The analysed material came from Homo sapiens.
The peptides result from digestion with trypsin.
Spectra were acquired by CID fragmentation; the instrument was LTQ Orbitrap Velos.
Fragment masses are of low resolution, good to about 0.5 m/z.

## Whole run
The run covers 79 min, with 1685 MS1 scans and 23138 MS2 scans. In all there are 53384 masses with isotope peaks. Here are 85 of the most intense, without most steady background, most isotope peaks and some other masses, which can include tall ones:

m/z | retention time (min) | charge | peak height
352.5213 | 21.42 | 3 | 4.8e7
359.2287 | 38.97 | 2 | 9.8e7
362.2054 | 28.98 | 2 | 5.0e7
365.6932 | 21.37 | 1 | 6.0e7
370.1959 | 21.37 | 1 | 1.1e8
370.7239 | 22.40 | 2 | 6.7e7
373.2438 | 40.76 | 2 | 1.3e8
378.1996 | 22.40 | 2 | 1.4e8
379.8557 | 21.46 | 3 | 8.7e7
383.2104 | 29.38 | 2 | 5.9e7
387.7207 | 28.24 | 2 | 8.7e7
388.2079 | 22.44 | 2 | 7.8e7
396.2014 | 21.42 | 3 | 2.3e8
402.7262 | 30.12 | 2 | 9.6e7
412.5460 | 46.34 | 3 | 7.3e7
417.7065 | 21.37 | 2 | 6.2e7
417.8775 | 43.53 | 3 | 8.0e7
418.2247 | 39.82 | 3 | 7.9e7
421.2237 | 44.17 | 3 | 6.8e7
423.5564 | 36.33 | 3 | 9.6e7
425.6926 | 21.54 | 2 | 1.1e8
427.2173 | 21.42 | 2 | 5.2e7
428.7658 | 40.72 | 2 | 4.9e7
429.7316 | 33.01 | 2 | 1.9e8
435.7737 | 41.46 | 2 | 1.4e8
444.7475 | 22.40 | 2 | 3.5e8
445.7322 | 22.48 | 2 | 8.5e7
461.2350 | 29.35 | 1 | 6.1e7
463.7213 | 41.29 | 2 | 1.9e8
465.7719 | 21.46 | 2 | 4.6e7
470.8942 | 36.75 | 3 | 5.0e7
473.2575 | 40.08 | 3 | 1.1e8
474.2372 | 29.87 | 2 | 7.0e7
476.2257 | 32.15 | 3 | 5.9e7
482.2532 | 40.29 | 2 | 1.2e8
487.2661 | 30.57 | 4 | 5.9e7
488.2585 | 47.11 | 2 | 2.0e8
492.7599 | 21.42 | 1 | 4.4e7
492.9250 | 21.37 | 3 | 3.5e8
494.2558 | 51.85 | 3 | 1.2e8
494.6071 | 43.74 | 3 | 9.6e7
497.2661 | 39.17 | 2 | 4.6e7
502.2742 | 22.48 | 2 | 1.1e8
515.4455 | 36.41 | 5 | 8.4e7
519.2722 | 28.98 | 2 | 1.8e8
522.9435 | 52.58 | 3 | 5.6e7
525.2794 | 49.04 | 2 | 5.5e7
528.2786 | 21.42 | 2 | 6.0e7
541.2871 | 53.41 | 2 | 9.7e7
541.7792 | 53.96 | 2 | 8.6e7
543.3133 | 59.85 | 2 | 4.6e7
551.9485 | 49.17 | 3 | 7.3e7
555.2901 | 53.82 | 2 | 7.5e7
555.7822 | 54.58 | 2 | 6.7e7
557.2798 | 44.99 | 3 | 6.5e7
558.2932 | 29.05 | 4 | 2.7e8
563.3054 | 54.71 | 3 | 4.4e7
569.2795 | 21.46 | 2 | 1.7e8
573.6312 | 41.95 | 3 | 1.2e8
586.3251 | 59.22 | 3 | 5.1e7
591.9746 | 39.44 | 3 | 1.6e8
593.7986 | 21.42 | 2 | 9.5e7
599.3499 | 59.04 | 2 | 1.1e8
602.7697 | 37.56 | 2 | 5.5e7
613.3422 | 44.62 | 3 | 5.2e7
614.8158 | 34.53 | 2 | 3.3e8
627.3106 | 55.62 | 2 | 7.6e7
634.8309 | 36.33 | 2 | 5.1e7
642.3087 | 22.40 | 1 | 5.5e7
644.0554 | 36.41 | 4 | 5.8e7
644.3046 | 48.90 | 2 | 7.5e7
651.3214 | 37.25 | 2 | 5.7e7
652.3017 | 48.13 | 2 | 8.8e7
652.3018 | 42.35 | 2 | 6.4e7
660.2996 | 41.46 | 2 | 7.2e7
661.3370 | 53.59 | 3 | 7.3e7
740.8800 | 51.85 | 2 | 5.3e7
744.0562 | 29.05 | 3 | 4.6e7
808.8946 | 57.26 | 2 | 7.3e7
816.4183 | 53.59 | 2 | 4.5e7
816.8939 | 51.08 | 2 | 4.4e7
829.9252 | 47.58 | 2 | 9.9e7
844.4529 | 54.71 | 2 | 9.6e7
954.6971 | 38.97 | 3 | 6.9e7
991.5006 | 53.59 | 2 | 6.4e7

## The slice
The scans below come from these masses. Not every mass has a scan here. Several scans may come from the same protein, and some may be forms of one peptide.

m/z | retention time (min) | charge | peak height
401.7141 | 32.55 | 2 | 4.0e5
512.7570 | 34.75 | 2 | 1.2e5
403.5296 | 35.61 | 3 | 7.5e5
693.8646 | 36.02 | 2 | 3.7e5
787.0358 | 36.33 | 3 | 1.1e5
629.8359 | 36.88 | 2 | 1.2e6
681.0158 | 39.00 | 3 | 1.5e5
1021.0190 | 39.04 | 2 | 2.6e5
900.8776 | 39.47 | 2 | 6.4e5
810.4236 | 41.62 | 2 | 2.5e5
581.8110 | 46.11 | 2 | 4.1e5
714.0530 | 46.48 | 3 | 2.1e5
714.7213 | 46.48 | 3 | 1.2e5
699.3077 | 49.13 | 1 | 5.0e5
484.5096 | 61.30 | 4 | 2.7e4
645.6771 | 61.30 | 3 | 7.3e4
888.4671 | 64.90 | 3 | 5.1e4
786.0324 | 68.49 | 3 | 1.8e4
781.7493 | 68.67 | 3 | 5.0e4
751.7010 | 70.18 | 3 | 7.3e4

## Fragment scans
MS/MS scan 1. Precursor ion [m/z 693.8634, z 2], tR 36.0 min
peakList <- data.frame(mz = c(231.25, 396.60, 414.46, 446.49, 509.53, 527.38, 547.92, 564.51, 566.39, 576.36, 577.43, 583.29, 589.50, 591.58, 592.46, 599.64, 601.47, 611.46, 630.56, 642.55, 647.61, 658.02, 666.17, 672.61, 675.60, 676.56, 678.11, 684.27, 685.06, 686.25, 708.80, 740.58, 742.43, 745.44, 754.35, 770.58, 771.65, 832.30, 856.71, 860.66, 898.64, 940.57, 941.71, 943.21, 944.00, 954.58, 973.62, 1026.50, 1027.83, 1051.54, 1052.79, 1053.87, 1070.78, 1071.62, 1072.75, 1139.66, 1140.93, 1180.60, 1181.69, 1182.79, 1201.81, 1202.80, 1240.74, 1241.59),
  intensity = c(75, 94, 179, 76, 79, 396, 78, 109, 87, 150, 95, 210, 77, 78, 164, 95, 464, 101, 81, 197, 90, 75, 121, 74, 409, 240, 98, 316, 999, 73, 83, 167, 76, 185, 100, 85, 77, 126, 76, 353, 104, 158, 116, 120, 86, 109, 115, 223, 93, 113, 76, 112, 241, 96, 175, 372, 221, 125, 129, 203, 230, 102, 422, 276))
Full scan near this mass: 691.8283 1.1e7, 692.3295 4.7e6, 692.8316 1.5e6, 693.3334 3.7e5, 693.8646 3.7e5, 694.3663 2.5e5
Peak annotations: y2-NH3 = 231.25; b4 = 414.46; b5-H2O = 509.53; b5 = 527.38; b6 = 642.55; precursor-H2O++ = 685.06; a7 = 742.43; y6 = 745.44; b7 = 770.58; y7 = 860.66; b8 = 898.64; y8 = 973.62; b9 = 1026.50; b10 = 1139.66; y10 = 1201.81; y10 isotope = 1202.80; b11 = 1240.74; b11 isotope = 1241.59
Suggested sequence: GKVEIDQQQLTQ
Certainty: 0.99
Other candidates: -

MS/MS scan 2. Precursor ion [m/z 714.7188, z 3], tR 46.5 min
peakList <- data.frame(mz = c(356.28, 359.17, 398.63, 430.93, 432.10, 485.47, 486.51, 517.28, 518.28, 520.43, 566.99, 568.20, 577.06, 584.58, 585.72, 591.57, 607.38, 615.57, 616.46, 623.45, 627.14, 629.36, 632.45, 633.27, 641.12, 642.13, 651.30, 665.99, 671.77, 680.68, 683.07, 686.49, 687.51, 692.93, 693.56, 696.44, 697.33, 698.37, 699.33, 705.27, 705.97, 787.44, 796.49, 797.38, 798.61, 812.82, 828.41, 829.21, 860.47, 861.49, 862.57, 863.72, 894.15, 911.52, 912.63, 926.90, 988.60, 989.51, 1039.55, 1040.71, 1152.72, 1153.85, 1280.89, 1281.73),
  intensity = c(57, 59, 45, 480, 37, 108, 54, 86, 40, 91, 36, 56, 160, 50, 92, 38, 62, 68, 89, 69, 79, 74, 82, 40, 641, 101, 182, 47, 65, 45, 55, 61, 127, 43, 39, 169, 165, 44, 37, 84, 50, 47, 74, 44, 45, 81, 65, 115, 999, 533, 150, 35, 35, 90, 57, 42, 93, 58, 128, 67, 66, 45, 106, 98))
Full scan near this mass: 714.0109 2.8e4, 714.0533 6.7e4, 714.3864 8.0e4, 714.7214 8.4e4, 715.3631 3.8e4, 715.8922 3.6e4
Peak annotations: b3 = 356.28; y7++ = 430.93; y4 = 517.28; y4 isotope = 518.28; b9++ = 520.43; b10++ = 577.06; y10++ = 615.57; y5 = 616.46; b11++ = 641.12; b14++ = 812.82; y14++ = 828.41; y7 = 860.47; y7 isotope = 861.49; b8 = 911.52; b8 isotope = 912.63; y8 = 988.60; y8 isotope = 989.51; b9 = 1039.55; b9 isotope = 1040.71; b10 = 1152.72; b10 isotope = 1153.85
Suggested sequence: VKQEPTDIQLQPM(ox)VTQLR picked at isotope +2
Certainty: 0.75
Other candidates: VKQEPTDIQLQP(ox)MVTQLR picked at isotope +2 0.20
Localization is not certain.

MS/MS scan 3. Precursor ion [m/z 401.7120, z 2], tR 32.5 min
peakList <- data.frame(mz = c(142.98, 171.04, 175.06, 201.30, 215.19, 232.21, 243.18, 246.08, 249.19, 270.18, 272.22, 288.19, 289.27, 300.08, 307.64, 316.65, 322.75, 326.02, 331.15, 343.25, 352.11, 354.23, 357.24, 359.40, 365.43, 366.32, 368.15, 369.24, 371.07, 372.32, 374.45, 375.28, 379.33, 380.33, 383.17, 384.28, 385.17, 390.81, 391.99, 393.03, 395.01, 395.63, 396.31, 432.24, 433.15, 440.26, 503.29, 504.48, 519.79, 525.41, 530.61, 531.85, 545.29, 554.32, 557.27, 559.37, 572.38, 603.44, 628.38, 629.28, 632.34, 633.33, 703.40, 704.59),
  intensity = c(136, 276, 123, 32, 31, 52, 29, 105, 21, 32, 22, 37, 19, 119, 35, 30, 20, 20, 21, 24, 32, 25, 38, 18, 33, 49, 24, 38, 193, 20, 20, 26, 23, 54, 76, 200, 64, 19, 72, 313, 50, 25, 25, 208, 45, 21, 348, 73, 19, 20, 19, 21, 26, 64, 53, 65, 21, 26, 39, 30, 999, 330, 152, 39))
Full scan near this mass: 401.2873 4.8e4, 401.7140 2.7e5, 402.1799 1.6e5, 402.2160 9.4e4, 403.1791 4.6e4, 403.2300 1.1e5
Peak annotations: a2 = 142.98; b2 = 171.04; y1 = 175.06; y2 = 246.08; a3 = 272.22; b3 = 300.08; b4 = 371.07; precursor-H2O++ = 393.03; y3 = 432.24; y3 isotope = 433.15; y4 = 503.29; y4 isotope = 504.48; b5 = 557.27; b6 = 628.38; y5 = 632.34; y5 isotope = 633.33; y6 = 703.40; y6 isotope = 704.59
Suggested sequence: VAEAWAR
Certainty: 0.99
Other candidates: -

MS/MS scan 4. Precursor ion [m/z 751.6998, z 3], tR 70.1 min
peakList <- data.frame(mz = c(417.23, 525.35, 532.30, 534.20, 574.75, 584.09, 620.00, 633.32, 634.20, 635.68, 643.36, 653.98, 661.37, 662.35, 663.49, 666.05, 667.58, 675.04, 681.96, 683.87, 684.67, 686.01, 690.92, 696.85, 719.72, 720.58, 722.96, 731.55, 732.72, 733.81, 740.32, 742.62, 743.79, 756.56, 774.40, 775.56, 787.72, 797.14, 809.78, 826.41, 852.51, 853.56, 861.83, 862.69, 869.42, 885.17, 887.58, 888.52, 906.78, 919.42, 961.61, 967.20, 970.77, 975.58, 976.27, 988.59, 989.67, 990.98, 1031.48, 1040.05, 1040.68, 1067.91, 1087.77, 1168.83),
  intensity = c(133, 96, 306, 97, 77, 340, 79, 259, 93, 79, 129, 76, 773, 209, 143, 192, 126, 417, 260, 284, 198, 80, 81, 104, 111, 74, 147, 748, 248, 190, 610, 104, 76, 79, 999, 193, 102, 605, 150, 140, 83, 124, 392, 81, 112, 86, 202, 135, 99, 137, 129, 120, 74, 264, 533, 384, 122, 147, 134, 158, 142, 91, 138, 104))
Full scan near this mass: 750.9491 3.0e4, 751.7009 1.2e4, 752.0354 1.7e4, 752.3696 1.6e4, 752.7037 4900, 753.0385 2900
Peak annotations: y3 = 417.23; b9-H2O++ = 525.35; y4 = 532.30; b9++ = 534.20; b10-H2O++ = 574.75; b10++ = 584.09; b11++ = 633.32; y5-H2O = 643.36; y5 = 661.37; y5 isotope = 662.35; b12-H2O++ = 675.04; b12++ = 683.87; y12++ = 722.96; b13-H2O++ = 731.55; b13++ = 740.32; y6-H2O = 756.56; y6 = 774.40; y6 isotope = 775.56; b14++ = 797.14; b15-H2O++ = 852.51; b15++ = 861.83; y7 = 887.58; y7 isotope = 888.52; b17++ = 975.58; y8 = 988.59; y8 isotope = 989.67; b18++ = 1040.05; y9 = 1087.77
Suggested sequence: EHQLEN(deam)GEEVVTLLEDLER
Certainty: 0.90
Other candidates: EHQ(deam)LENGEEVVTLLEDLER 0.10
Localization is not certain.

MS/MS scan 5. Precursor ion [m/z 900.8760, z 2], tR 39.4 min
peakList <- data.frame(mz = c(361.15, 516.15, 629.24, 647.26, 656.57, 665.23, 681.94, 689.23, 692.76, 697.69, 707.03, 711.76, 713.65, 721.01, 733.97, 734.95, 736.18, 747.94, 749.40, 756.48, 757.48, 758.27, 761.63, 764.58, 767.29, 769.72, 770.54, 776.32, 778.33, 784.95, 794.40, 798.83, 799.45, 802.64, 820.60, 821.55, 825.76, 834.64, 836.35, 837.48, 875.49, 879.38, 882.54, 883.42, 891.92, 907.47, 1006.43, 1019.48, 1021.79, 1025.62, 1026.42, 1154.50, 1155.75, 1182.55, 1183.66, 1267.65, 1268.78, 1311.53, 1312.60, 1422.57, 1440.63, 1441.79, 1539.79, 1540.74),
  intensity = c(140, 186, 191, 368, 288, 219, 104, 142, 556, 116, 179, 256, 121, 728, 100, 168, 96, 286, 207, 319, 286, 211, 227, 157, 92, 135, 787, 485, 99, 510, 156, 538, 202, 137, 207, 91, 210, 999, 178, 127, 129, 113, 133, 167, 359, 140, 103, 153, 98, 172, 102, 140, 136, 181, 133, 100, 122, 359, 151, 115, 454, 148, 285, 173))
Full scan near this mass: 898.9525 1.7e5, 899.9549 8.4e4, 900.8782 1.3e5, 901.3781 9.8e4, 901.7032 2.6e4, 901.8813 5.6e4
Peak annotations: y4 = 361.15; b5-H2O = 516.15; b6-H2O = 629.24; b6 = 647.26; b12++ = 721.01; b13++ = 770.54; b7 = 776.32; b14++ = 798.83; b15++ = 834.64; y15++ = 836.35; y8-H2O = 879.38; precursor-H2O++ = 891.92; b9 = 1019.48; y10 = 1154.50; b10 = 1182.55; b10 isotope = 1183.66; y11 = 1267.65; b11 = 1311.53; b11 isotope = 1312.60; b12-H2O = 1422.57; b12 = 1440.63; b12 isotope = 1441.79
Suggested sequence: EDM(ox)AALEKDYEEVGAD
Certainty: 0.99
Other candidates: -

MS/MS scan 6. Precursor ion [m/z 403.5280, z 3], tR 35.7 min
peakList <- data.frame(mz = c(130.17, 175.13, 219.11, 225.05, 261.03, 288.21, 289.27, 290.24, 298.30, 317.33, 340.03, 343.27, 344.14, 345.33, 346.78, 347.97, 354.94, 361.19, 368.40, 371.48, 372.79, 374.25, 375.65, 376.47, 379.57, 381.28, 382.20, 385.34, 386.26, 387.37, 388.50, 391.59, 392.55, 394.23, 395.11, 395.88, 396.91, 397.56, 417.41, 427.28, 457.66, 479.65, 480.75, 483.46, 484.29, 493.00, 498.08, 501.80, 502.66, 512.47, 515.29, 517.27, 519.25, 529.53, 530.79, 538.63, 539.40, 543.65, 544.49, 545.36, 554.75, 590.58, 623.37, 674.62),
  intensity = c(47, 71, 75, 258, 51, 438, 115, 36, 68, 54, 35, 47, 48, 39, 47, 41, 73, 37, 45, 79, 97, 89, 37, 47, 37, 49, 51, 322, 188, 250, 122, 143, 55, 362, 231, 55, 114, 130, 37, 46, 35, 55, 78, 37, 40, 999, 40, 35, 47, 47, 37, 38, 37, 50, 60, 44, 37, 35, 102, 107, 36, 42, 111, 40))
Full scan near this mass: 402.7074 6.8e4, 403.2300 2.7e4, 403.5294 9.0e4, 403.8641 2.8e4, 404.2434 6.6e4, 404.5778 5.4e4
Peak annotations: none
Suggested sequence: none found

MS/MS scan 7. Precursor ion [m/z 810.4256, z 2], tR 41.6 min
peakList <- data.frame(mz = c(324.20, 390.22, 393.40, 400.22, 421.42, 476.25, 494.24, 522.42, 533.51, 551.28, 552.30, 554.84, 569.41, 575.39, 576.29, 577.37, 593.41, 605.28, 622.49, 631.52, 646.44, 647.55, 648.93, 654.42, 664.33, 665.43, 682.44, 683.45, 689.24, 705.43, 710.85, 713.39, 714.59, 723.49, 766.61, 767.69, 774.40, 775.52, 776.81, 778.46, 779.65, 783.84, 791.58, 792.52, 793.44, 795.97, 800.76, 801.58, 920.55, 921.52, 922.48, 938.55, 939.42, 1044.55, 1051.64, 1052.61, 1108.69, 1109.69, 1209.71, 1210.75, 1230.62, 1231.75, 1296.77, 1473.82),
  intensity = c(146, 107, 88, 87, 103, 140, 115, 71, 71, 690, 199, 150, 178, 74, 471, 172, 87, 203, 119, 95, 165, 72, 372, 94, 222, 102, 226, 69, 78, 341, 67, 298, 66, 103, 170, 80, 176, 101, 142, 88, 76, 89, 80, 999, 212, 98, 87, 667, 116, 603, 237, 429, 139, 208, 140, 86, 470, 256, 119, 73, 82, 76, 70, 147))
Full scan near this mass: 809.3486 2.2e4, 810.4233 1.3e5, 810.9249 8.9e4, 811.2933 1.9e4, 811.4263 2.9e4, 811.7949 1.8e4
Peak annotations: b3 = 324.20; y4 = 390.22; b4-H2O = 393.40; b5-H2O = 494.24; b6-H2O or b11++ = 551.28; y11++ = 554.84; b6 = 569.41; y6 = 576.29; y6 isotope = 577.37; y12++ = 605.28; y13++ = 648.93; a7 = 654.42; b7-H2O = 664.33; b7 = 682.44; b7 isotope = 683.45; y14++ = 705.43; y7 = 713.39; y7 isotope = 714.59; b8-H2O = 792.52; precursor-H2O++ = 801.58; y9-H2O = 920.55; y9-NH3 = 921.52; y9-NH3 isotope = 922.48; y9 = 938.55; y9 isotope = 939.42; b10 = 1044.55; y10 = 1051.64; y10 isotope = 1052.61; y11 = 1108.69; y11 isotope = 1109.69; y12 = 1209.71; y12 isotope = 1210.75; b12 = 1230.62; b12 isotope = 1231.75; y13 = 1296.77; b15 = 1473.82
Suggested sequence: (pyro)-QVISTGIQPHGETAAK
Certainty: 0.99
Other candidates: -

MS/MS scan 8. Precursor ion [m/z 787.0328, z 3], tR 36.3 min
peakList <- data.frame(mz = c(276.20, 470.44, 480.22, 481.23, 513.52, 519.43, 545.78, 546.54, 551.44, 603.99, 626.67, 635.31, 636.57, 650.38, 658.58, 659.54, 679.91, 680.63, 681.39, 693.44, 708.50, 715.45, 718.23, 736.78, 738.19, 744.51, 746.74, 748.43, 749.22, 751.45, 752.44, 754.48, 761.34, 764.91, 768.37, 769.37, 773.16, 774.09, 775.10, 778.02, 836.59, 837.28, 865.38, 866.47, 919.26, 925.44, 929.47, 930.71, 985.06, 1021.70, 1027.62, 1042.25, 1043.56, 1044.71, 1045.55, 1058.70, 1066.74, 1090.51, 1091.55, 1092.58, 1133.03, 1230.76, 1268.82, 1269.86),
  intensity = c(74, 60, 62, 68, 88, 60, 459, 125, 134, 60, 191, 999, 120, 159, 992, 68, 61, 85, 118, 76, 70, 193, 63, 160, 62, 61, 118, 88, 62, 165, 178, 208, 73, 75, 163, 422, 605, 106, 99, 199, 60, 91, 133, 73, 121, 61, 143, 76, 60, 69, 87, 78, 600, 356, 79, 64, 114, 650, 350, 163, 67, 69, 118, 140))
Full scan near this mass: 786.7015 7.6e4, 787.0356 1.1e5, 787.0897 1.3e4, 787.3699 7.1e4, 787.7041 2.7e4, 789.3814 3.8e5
Peak annotations: y2 = 276.20; b10-H2O++ = 513.52; y4 = 519.43; y9++ = 545.78; b12++ = 635.31; y5 = 650.38; y11++ or y17+++ = 658.58; b7-H2O = 693.44; a8 = 754.48; y6-NH3 = 761.34; y7 = 865.38; y7 isotope = 866.47; y16++ = 919.26; b9 = 929.47; b18++ = 985.06; b10 = 1043.56; y9 = 1090.51; y9 isotope = 1091.55
Suggested sequence: ASLNHSTAFNPQ(deam)PQSQMQDTR
Certainty: 0.40
Other candidates: ASLNHSTAFNPQPQSQMQDTR picked at isotope +1 0.30; ASLNHSTAFN(deam)PQPQSQMQDTR 0.25

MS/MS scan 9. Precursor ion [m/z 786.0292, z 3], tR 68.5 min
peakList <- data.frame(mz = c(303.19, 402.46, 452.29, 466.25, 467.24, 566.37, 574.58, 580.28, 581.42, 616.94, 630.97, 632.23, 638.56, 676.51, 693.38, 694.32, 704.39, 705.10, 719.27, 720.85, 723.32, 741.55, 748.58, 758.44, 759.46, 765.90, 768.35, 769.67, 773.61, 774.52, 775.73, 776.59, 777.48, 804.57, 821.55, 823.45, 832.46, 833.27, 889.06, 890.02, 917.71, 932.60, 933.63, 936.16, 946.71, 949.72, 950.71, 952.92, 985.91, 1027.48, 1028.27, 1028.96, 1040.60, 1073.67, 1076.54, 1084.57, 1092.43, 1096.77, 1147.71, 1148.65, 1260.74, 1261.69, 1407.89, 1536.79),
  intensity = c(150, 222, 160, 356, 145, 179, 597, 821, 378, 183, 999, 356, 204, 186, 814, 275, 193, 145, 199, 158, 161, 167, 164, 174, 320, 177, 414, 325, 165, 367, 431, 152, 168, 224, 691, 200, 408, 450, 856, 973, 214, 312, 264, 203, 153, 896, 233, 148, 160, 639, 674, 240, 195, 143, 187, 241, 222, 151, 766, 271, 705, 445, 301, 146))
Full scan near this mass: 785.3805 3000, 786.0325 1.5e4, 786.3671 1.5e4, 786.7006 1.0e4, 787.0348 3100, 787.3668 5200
Peak annotations: y2 = 303.19; b3 = 452.29; y3 = 466.25; y3 isotope = 467.24; b9++ = 574.58; y4 = 580.28; y4 isotope = 581.42; b10++ = 630.97; y5-NH3 = 676.51; y5 = 693.38; y5 isotope = 694.32; b11++ = 704.39; y17+++ = 723.32; b12-H2O++ = 759.46; b12++ = 768.35; y6-NH3 = 804.57; y6 = 821.55; b13-H2O++ = 823.45; b13++ = 832.46; b14++ = 889.06; y7 = 949.72; y7 isotope = 950.71; y15++ = 952.92; b16++ = 1027.48; y8 = 1096.77; b9 = 1147.71; b9 isotope = 1148.65; b10 = 1260.74; b10 isotope = 1261.69; b11 = 1407.89
Suggested sequence: (ac)-M(ox)DFPGHFEQIFQQLNYQR
Certainty: 0.99
Other candidates: -

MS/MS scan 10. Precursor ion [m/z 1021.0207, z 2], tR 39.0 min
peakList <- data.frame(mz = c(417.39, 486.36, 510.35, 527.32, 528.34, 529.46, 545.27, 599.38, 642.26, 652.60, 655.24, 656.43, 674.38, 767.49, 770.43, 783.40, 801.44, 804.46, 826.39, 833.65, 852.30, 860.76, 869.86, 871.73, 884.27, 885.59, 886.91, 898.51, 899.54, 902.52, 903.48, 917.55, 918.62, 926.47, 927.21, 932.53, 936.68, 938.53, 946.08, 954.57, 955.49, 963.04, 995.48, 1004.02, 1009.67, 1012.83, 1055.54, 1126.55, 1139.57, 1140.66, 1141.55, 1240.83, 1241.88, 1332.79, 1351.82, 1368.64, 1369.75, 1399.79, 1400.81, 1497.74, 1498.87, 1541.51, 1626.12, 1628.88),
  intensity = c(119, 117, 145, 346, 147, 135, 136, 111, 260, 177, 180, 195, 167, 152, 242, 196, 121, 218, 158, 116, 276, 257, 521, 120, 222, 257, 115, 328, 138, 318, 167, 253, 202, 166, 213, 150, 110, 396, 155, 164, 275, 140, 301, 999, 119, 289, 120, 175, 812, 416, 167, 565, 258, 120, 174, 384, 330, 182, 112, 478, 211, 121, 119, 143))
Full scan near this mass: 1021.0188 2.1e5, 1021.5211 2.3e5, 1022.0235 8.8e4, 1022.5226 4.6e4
Compared with scan 1, the neutral mass is about 654.31 Da heavier. Shared peaks include scan 1's b5, b6, b7, b8, b10 and b11. Shifted by that mass: scan 1's y6 to 1399.79 (y12 here).
Peak annotations: y4 = 417.39; b5-NH3 = 510.35; b5 = 527.32; b5 isotope = 528.34; y5 = 545.27; b6 = 642.26; y6-H2O = 655.24; b7 = 770.43; y7-H2O = 783.40; y7 = 801.44; b8 = 898.51; b8 isotope = 899.54; y8 = 902.52; y8 isotope = 903.48; y10-NH3 = 1126.55; b10 = 1139.57; b10 isotope = 1140.66; b11 = 1240.83; b11 isotope = 1241.88; b12-NH3 = 1351.82; b12 = 1368.64; b12 isotope = 1369.75; y12 = 1399.79; y12 isotope = 1400.81; y13-NH3 = 1497.74; y13-NH3 isotope = 1498.87
Suggested sequence: GKVEIDQQQLTQQQLNGN
Certainty: 0.99
Other candidates: -

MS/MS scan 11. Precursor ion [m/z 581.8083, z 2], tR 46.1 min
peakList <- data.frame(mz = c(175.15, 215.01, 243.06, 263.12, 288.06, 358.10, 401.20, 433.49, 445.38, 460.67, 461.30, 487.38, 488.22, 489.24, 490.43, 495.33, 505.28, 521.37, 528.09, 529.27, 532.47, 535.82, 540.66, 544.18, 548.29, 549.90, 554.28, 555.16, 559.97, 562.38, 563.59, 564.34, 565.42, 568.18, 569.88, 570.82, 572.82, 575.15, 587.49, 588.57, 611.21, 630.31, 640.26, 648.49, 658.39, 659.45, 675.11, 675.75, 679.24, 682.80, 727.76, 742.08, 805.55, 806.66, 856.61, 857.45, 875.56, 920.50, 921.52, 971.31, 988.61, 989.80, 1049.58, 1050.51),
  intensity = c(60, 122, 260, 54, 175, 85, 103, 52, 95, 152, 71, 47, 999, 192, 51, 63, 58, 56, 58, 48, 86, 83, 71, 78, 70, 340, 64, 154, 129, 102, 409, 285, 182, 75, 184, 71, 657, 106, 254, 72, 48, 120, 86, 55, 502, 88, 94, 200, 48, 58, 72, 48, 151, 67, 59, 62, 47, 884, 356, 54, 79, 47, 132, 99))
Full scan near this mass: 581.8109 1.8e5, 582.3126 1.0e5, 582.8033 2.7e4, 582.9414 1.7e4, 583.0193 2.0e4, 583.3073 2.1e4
Peak annotations: y1 = 175.15; a2 = 215.01; b2 = 243.06; y2 = 288.06; b3 = 358.10; y3 = 401.20; y8++ = 460.67; y4 = 488.22; y4 isotope = 489.24; b4 = 505.28; a5 = 548.29; precursor-H2O++ = 572.82; y5 = 587.49; y5 isotope = 588.57; y6 = 658.39; y6 isotope = 659.45; b6 = 675.11; y7 = 805.55; y7 isotope = 806.66; b8-H2O = 857.45; b8 = 875.56; y8 = 920.50; y8 isotope = 921.52; b9 = 988.61; b9 isotope = 989.80; y9 = 1049.58; y9 isotope = 1050.51
Suggested sequence: IEDM(ox)AVSLIR
Certainty: 0.99
Other candidates: -

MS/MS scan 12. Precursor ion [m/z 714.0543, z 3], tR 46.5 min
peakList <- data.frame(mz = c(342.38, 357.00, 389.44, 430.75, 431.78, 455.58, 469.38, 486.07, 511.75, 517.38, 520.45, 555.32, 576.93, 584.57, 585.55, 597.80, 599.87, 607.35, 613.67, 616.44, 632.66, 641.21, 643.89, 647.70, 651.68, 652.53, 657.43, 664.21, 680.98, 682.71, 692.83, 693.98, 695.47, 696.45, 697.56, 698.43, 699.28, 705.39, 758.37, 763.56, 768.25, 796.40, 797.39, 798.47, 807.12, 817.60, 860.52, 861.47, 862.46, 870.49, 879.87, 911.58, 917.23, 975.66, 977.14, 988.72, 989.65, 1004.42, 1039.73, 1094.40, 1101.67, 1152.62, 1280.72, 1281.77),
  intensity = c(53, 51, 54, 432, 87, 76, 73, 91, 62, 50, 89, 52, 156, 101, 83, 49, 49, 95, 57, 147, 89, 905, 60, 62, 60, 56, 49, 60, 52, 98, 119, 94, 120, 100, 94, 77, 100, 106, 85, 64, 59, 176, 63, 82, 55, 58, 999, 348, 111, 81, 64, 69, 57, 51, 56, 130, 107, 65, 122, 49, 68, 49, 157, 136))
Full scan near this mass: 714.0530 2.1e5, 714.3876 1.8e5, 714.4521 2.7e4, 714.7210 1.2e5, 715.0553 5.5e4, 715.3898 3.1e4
Peak annotations: b6++ = 342.38; y7++ = 430.75; y4 = 517.38; b9++ = 520.45; b10++ = 576.93; y5 = 616.44; b11++ = 641.21; b7 = 798.47; y7 = 860.52; y7 isotope = 861.47; b8 = 911.58; y8 = 988.72; b9 = 1039.73; y9 = 1101.67; b10 = 1152.62; b11 = 1280.72; b11 isotope = 1281.77
Suggested sequence: VKQEPTDIQLQPM(ox)VTQLR
Certainty: 0.99
Other candidates: -

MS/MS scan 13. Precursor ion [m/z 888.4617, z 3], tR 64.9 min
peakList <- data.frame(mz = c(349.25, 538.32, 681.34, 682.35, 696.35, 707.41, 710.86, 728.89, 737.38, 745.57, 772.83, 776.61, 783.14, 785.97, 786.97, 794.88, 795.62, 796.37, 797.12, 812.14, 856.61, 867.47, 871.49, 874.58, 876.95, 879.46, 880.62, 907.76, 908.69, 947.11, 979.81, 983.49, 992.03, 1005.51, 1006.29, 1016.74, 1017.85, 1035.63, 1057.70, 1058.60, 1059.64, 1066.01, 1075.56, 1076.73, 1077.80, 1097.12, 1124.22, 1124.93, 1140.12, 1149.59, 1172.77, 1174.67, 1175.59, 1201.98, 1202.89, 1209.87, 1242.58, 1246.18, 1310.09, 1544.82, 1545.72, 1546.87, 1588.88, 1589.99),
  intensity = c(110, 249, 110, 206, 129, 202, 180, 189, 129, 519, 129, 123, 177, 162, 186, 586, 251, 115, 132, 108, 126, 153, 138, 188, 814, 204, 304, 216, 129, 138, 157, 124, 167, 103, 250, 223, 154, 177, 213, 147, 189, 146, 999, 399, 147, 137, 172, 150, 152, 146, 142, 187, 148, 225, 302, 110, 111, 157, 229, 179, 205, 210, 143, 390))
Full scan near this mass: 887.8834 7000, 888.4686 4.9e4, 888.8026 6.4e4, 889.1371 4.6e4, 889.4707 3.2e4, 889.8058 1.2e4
Peak annotations: y3 = 349.25; y11++ = 538.32; b7 = 682.35; y7 = 707.41; b16++ = 745.57; b17-H2O++ = 785.97; b17++ = 794.88; b19++ = 879.46; y19++ = 907.76; y11 = 1075.56; y11 isotope = 1076.73; y24++ = 1124.22; y12 = 1174.67; y12 isotope = 1175.59; b26++ = 1201.98; b17 = 1588.88
Suggested sequence: EGETPPAPAALSSPLAVPALSASSLSSR
Certainty: 0.90
Other candidates: -

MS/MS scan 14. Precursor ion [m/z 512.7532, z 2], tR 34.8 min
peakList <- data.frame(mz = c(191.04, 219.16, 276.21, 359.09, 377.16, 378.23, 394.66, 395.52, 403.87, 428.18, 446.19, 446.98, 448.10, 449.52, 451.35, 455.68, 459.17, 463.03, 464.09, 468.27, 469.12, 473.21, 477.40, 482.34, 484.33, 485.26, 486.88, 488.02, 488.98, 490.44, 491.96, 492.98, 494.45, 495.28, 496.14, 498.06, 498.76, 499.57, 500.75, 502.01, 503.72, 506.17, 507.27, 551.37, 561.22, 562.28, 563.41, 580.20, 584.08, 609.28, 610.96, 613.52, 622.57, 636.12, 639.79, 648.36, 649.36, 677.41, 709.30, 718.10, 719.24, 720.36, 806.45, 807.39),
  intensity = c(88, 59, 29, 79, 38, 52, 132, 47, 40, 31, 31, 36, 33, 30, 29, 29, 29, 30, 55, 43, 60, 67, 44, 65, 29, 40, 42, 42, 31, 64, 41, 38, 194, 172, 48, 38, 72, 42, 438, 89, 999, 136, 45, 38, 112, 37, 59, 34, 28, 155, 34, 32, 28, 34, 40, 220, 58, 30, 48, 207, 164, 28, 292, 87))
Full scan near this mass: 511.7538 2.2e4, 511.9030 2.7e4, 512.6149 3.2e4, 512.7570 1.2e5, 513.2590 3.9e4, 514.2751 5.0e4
Peak annotations: a2 = 191.04; b2 = 219.16; y2 = 276.21; b4-H2O = 359.09; b4 = 377.16; y8-H2O++ = 394.66; b5 = 464.09; precursor-H2O++ = 503.72; y5 or b6-H2O = 561.22; b7 = 636.12; y6 = 648.36; y6 isotope = 649.36; y8 = 806.45; y8 isotope = 807.39
Suggested sequence: AFSASN(deam)GLTR
Certainty: 0.95
Other candidates: -

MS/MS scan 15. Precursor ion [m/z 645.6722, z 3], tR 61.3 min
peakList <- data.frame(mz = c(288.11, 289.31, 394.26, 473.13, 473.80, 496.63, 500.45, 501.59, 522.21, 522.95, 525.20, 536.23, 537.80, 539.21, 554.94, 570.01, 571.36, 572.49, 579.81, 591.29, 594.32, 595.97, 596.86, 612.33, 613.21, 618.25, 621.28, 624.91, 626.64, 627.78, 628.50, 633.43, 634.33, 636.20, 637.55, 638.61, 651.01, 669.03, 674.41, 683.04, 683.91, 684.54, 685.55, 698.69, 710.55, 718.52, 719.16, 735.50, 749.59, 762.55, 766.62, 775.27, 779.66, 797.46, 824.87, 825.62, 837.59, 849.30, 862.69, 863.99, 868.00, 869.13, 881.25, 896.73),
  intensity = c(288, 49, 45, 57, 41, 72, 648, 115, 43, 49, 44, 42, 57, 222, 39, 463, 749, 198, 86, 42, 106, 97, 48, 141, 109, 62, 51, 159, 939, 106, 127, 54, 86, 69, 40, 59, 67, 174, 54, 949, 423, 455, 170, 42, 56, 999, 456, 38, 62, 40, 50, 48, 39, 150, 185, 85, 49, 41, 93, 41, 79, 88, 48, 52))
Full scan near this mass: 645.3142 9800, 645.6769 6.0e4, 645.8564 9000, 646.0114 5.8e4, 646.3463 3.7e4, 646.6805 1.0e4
Peak annotations: y2 = 288.11; y4 = 500.45; y4 isotope = 501.59; b9++ = 570.01; y5 = 571.36; y5 isotope = 572.49; y10++ = 594.32; y15+++ = 612.33; b10++ = 626.64; b5 = 636.20; b11++ = 683.04; y6 = 684.54; y6 isotope = 685.55; b12++ = 718.52; y7 = 797.46; b14++ = 824.87
Suggested sequence: THHPYLLEM(ox)LLAPDIR
Certainty: 0.99
Other candidates: -

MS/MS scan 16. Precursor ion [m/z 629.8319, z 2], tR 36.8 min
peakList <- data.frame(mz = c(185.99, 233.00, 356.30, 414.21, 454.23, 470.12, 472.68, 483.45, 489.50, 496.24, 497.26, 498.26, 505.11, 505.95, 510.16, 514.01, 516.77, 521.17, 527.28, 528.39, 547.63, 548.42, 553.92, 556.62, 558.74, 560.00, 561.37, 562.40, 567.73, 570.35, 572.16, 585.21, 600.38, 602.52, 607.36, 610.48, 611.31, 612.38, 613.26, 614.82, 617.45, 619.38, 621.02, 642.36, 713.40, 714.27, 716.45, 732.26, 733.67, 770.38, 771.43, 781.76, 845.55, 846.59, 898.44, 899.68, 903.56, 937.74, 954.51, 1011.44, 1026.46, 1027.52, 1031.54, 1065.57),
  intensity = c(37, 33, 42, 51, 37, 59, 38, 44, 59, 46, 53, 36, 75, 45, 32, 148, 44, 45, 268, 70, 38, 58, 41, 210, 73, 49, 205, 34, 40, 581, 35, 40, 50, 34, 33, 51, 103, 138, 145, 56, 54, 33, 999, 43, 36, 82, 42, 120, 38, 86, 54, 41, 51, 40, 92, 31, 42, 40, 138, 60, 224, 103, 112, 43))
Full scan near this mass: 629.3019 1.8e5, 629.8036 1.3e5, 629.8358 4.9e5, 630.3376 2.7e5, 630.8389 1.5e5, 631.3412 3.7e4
Compared with scan 1, this peptide measures about 128.06 Da lighter. Shared peaks include scan 1's b4, b5, b6, b7, b8 and b9. Shifted by that mass: that scan's y7 to 732.26 (y6 here), y8 to 845.55 (y7 here).
Peak annotations: y2 = 233.00; b4 = 414.21; b9++ = 514.01; b5 = 527.28; b5 isotope = 528.39; b10-H2O++ = 561.37; b10++ = 570.35; precursor-H2O++ = 621.02; b6 = 642.36; y6-H2O = 714.27; y6 = 732.26; b7 = 770.38; b7 isotope = 771.43; y7 = 845.55; b8 = 898.44; b9 = 1026.46; b9 isotope = 1027.52
Suggested sequence: GKVEIDQQQLT
Certainty: 0.99
Other candidates: -

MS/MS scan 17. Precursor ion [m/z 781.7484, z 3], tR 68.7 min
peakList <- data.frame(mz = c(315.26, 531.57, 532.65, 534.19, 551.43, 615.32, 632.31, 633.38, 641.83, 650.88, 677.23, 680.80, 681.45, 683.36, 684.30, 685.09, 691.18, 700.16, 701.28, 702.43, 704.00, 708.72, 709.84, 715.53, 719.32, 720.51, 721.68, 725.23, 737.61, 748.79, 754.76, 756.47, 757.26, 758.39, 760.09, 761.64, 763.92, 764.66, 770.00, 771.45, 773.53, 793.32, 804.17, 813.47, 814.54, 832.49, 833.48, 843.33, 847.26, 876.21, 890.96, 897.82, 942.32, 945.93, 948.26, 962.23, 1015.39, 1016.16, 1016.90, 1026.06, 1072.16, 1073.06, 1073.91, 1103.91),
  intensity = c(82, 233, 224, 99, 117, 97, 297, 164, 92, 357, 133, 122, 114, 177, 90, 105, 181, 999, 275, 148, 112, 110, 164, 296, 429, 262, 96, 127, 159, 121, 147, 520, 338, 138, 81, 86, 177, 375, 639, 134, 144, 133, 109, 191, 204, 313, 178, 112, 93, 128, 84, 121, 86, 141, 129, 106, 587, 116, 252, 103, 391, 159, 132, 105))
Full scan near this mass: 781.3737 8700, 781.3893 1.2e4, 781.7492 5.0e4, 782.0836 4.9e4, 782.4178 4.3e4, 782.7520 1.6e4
Peak annotations: y5-NH3 = 615.32; y5 = 632.31; y5 isotope = 633.38; b14++ = 700.16; y6 = 719.32; y6 isotope = 720.51; b15++ = 756.47; y14++ = 770.00; y7 = 832.49; y7 isotope = 833.48; y17++ = 897.82; y18++ = 948.26; y20++ = 1072.16
Suggested sequence: VTTM(ox)TPASNPIIGVLLSTQNNR
Certainty: 0.99
Other candidates: -

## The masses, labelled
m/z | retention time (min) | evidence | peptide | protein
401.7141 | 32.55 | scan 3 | VAEAWAR | TUBA1C
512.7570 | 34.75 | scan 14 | AFSASN(deam)GLTR | ZSCAN31
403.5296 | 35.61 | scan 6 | not assigned | -
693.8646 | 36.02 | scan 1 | GKVEIDQQQLTQ | PHF6
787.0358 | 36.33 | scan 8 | ASLNHSTAFNPQ(deam)PQSQMQDTR (modification uncertain) | RUNX1
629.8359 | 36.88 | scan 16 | GKVEIDQQQLT | PHF6
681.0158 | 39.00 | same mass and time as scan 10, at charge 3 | GKVEIDQQQLTQQQLNGN | PHF6
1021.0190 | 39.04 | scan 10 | GKVEIDQQQLTQQQLNGN | PHF6
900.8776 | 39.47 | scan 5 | EDM(ox)AALEKDYEEVGAD | TUBA1C
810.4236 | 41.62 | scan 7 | (pyro)-QVISTGIQPHGETAAK | ZKSCAN8
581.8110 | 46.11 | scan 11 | IEDM(ox)AVSLIR | ZKSCAN8
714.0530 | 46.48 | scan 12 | VKQEPTDIQLQPM(ox)VTQLR | ZSCAN31
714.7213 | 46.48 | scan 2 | VKQEPTDIQLQPM(ox)VTQLR picked at isotope +2 (site uncertain) | ZSCAN31
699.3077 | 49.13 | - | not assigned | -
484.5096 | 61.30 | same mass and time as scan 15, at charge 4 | THHPYLLEM(ox)LLAPDIR | NUFIP1
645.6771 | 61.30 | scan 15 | THHPYLLEM(ox)LLAPDIR | NUFIP1
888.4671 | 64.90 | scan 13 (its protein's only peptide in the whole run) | EGETPPAPAALSSPLAVPALSASSLSSR | ZNF692 (rests on one peptide)
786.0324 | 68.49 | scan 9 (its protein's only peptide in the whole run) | (ac)-M(ox)DFPGHFEQIFQQLNYQR | ZBTB5 (rests on one peptide)
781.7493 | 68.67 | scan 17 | VTTM(ox)TPASNPIIGVLLSTQNNR | RNF169
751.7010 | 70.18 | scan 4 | EHQLEN(deam)GEEVVTLLEDLER (site uncertain) | ZKSCAN8

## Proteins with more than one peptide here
- Scans 1, 10 and 16: 3 peptides of PHD finger protein 6 (PHF6, Q8IWS0). These scans cover residues 348-365 of its 365 residues.
- Scans 2, 12 and 14: 2 peptides of Zinc finger and SCAN domain-containing protein 31 (ZSCAN31, Q96LW9). These scans cover residues 148-165 and 303-312 of its 406 residues.
- Scans 3 and 5: 2 peptides of Tubulin alpha-1C chain (TUBA1C, Q9BQE3). These scans cover residues 384-390 and 423-438 of its 449 residues.
- Scans 4, 7 and 11: 3 peptides of Zinc finger protein with KRAB and SCAN domains 8 (ZKSCAN8, Q15776). These scans cover residues 113-131, 222-231 and 273-288 of its 578 residues.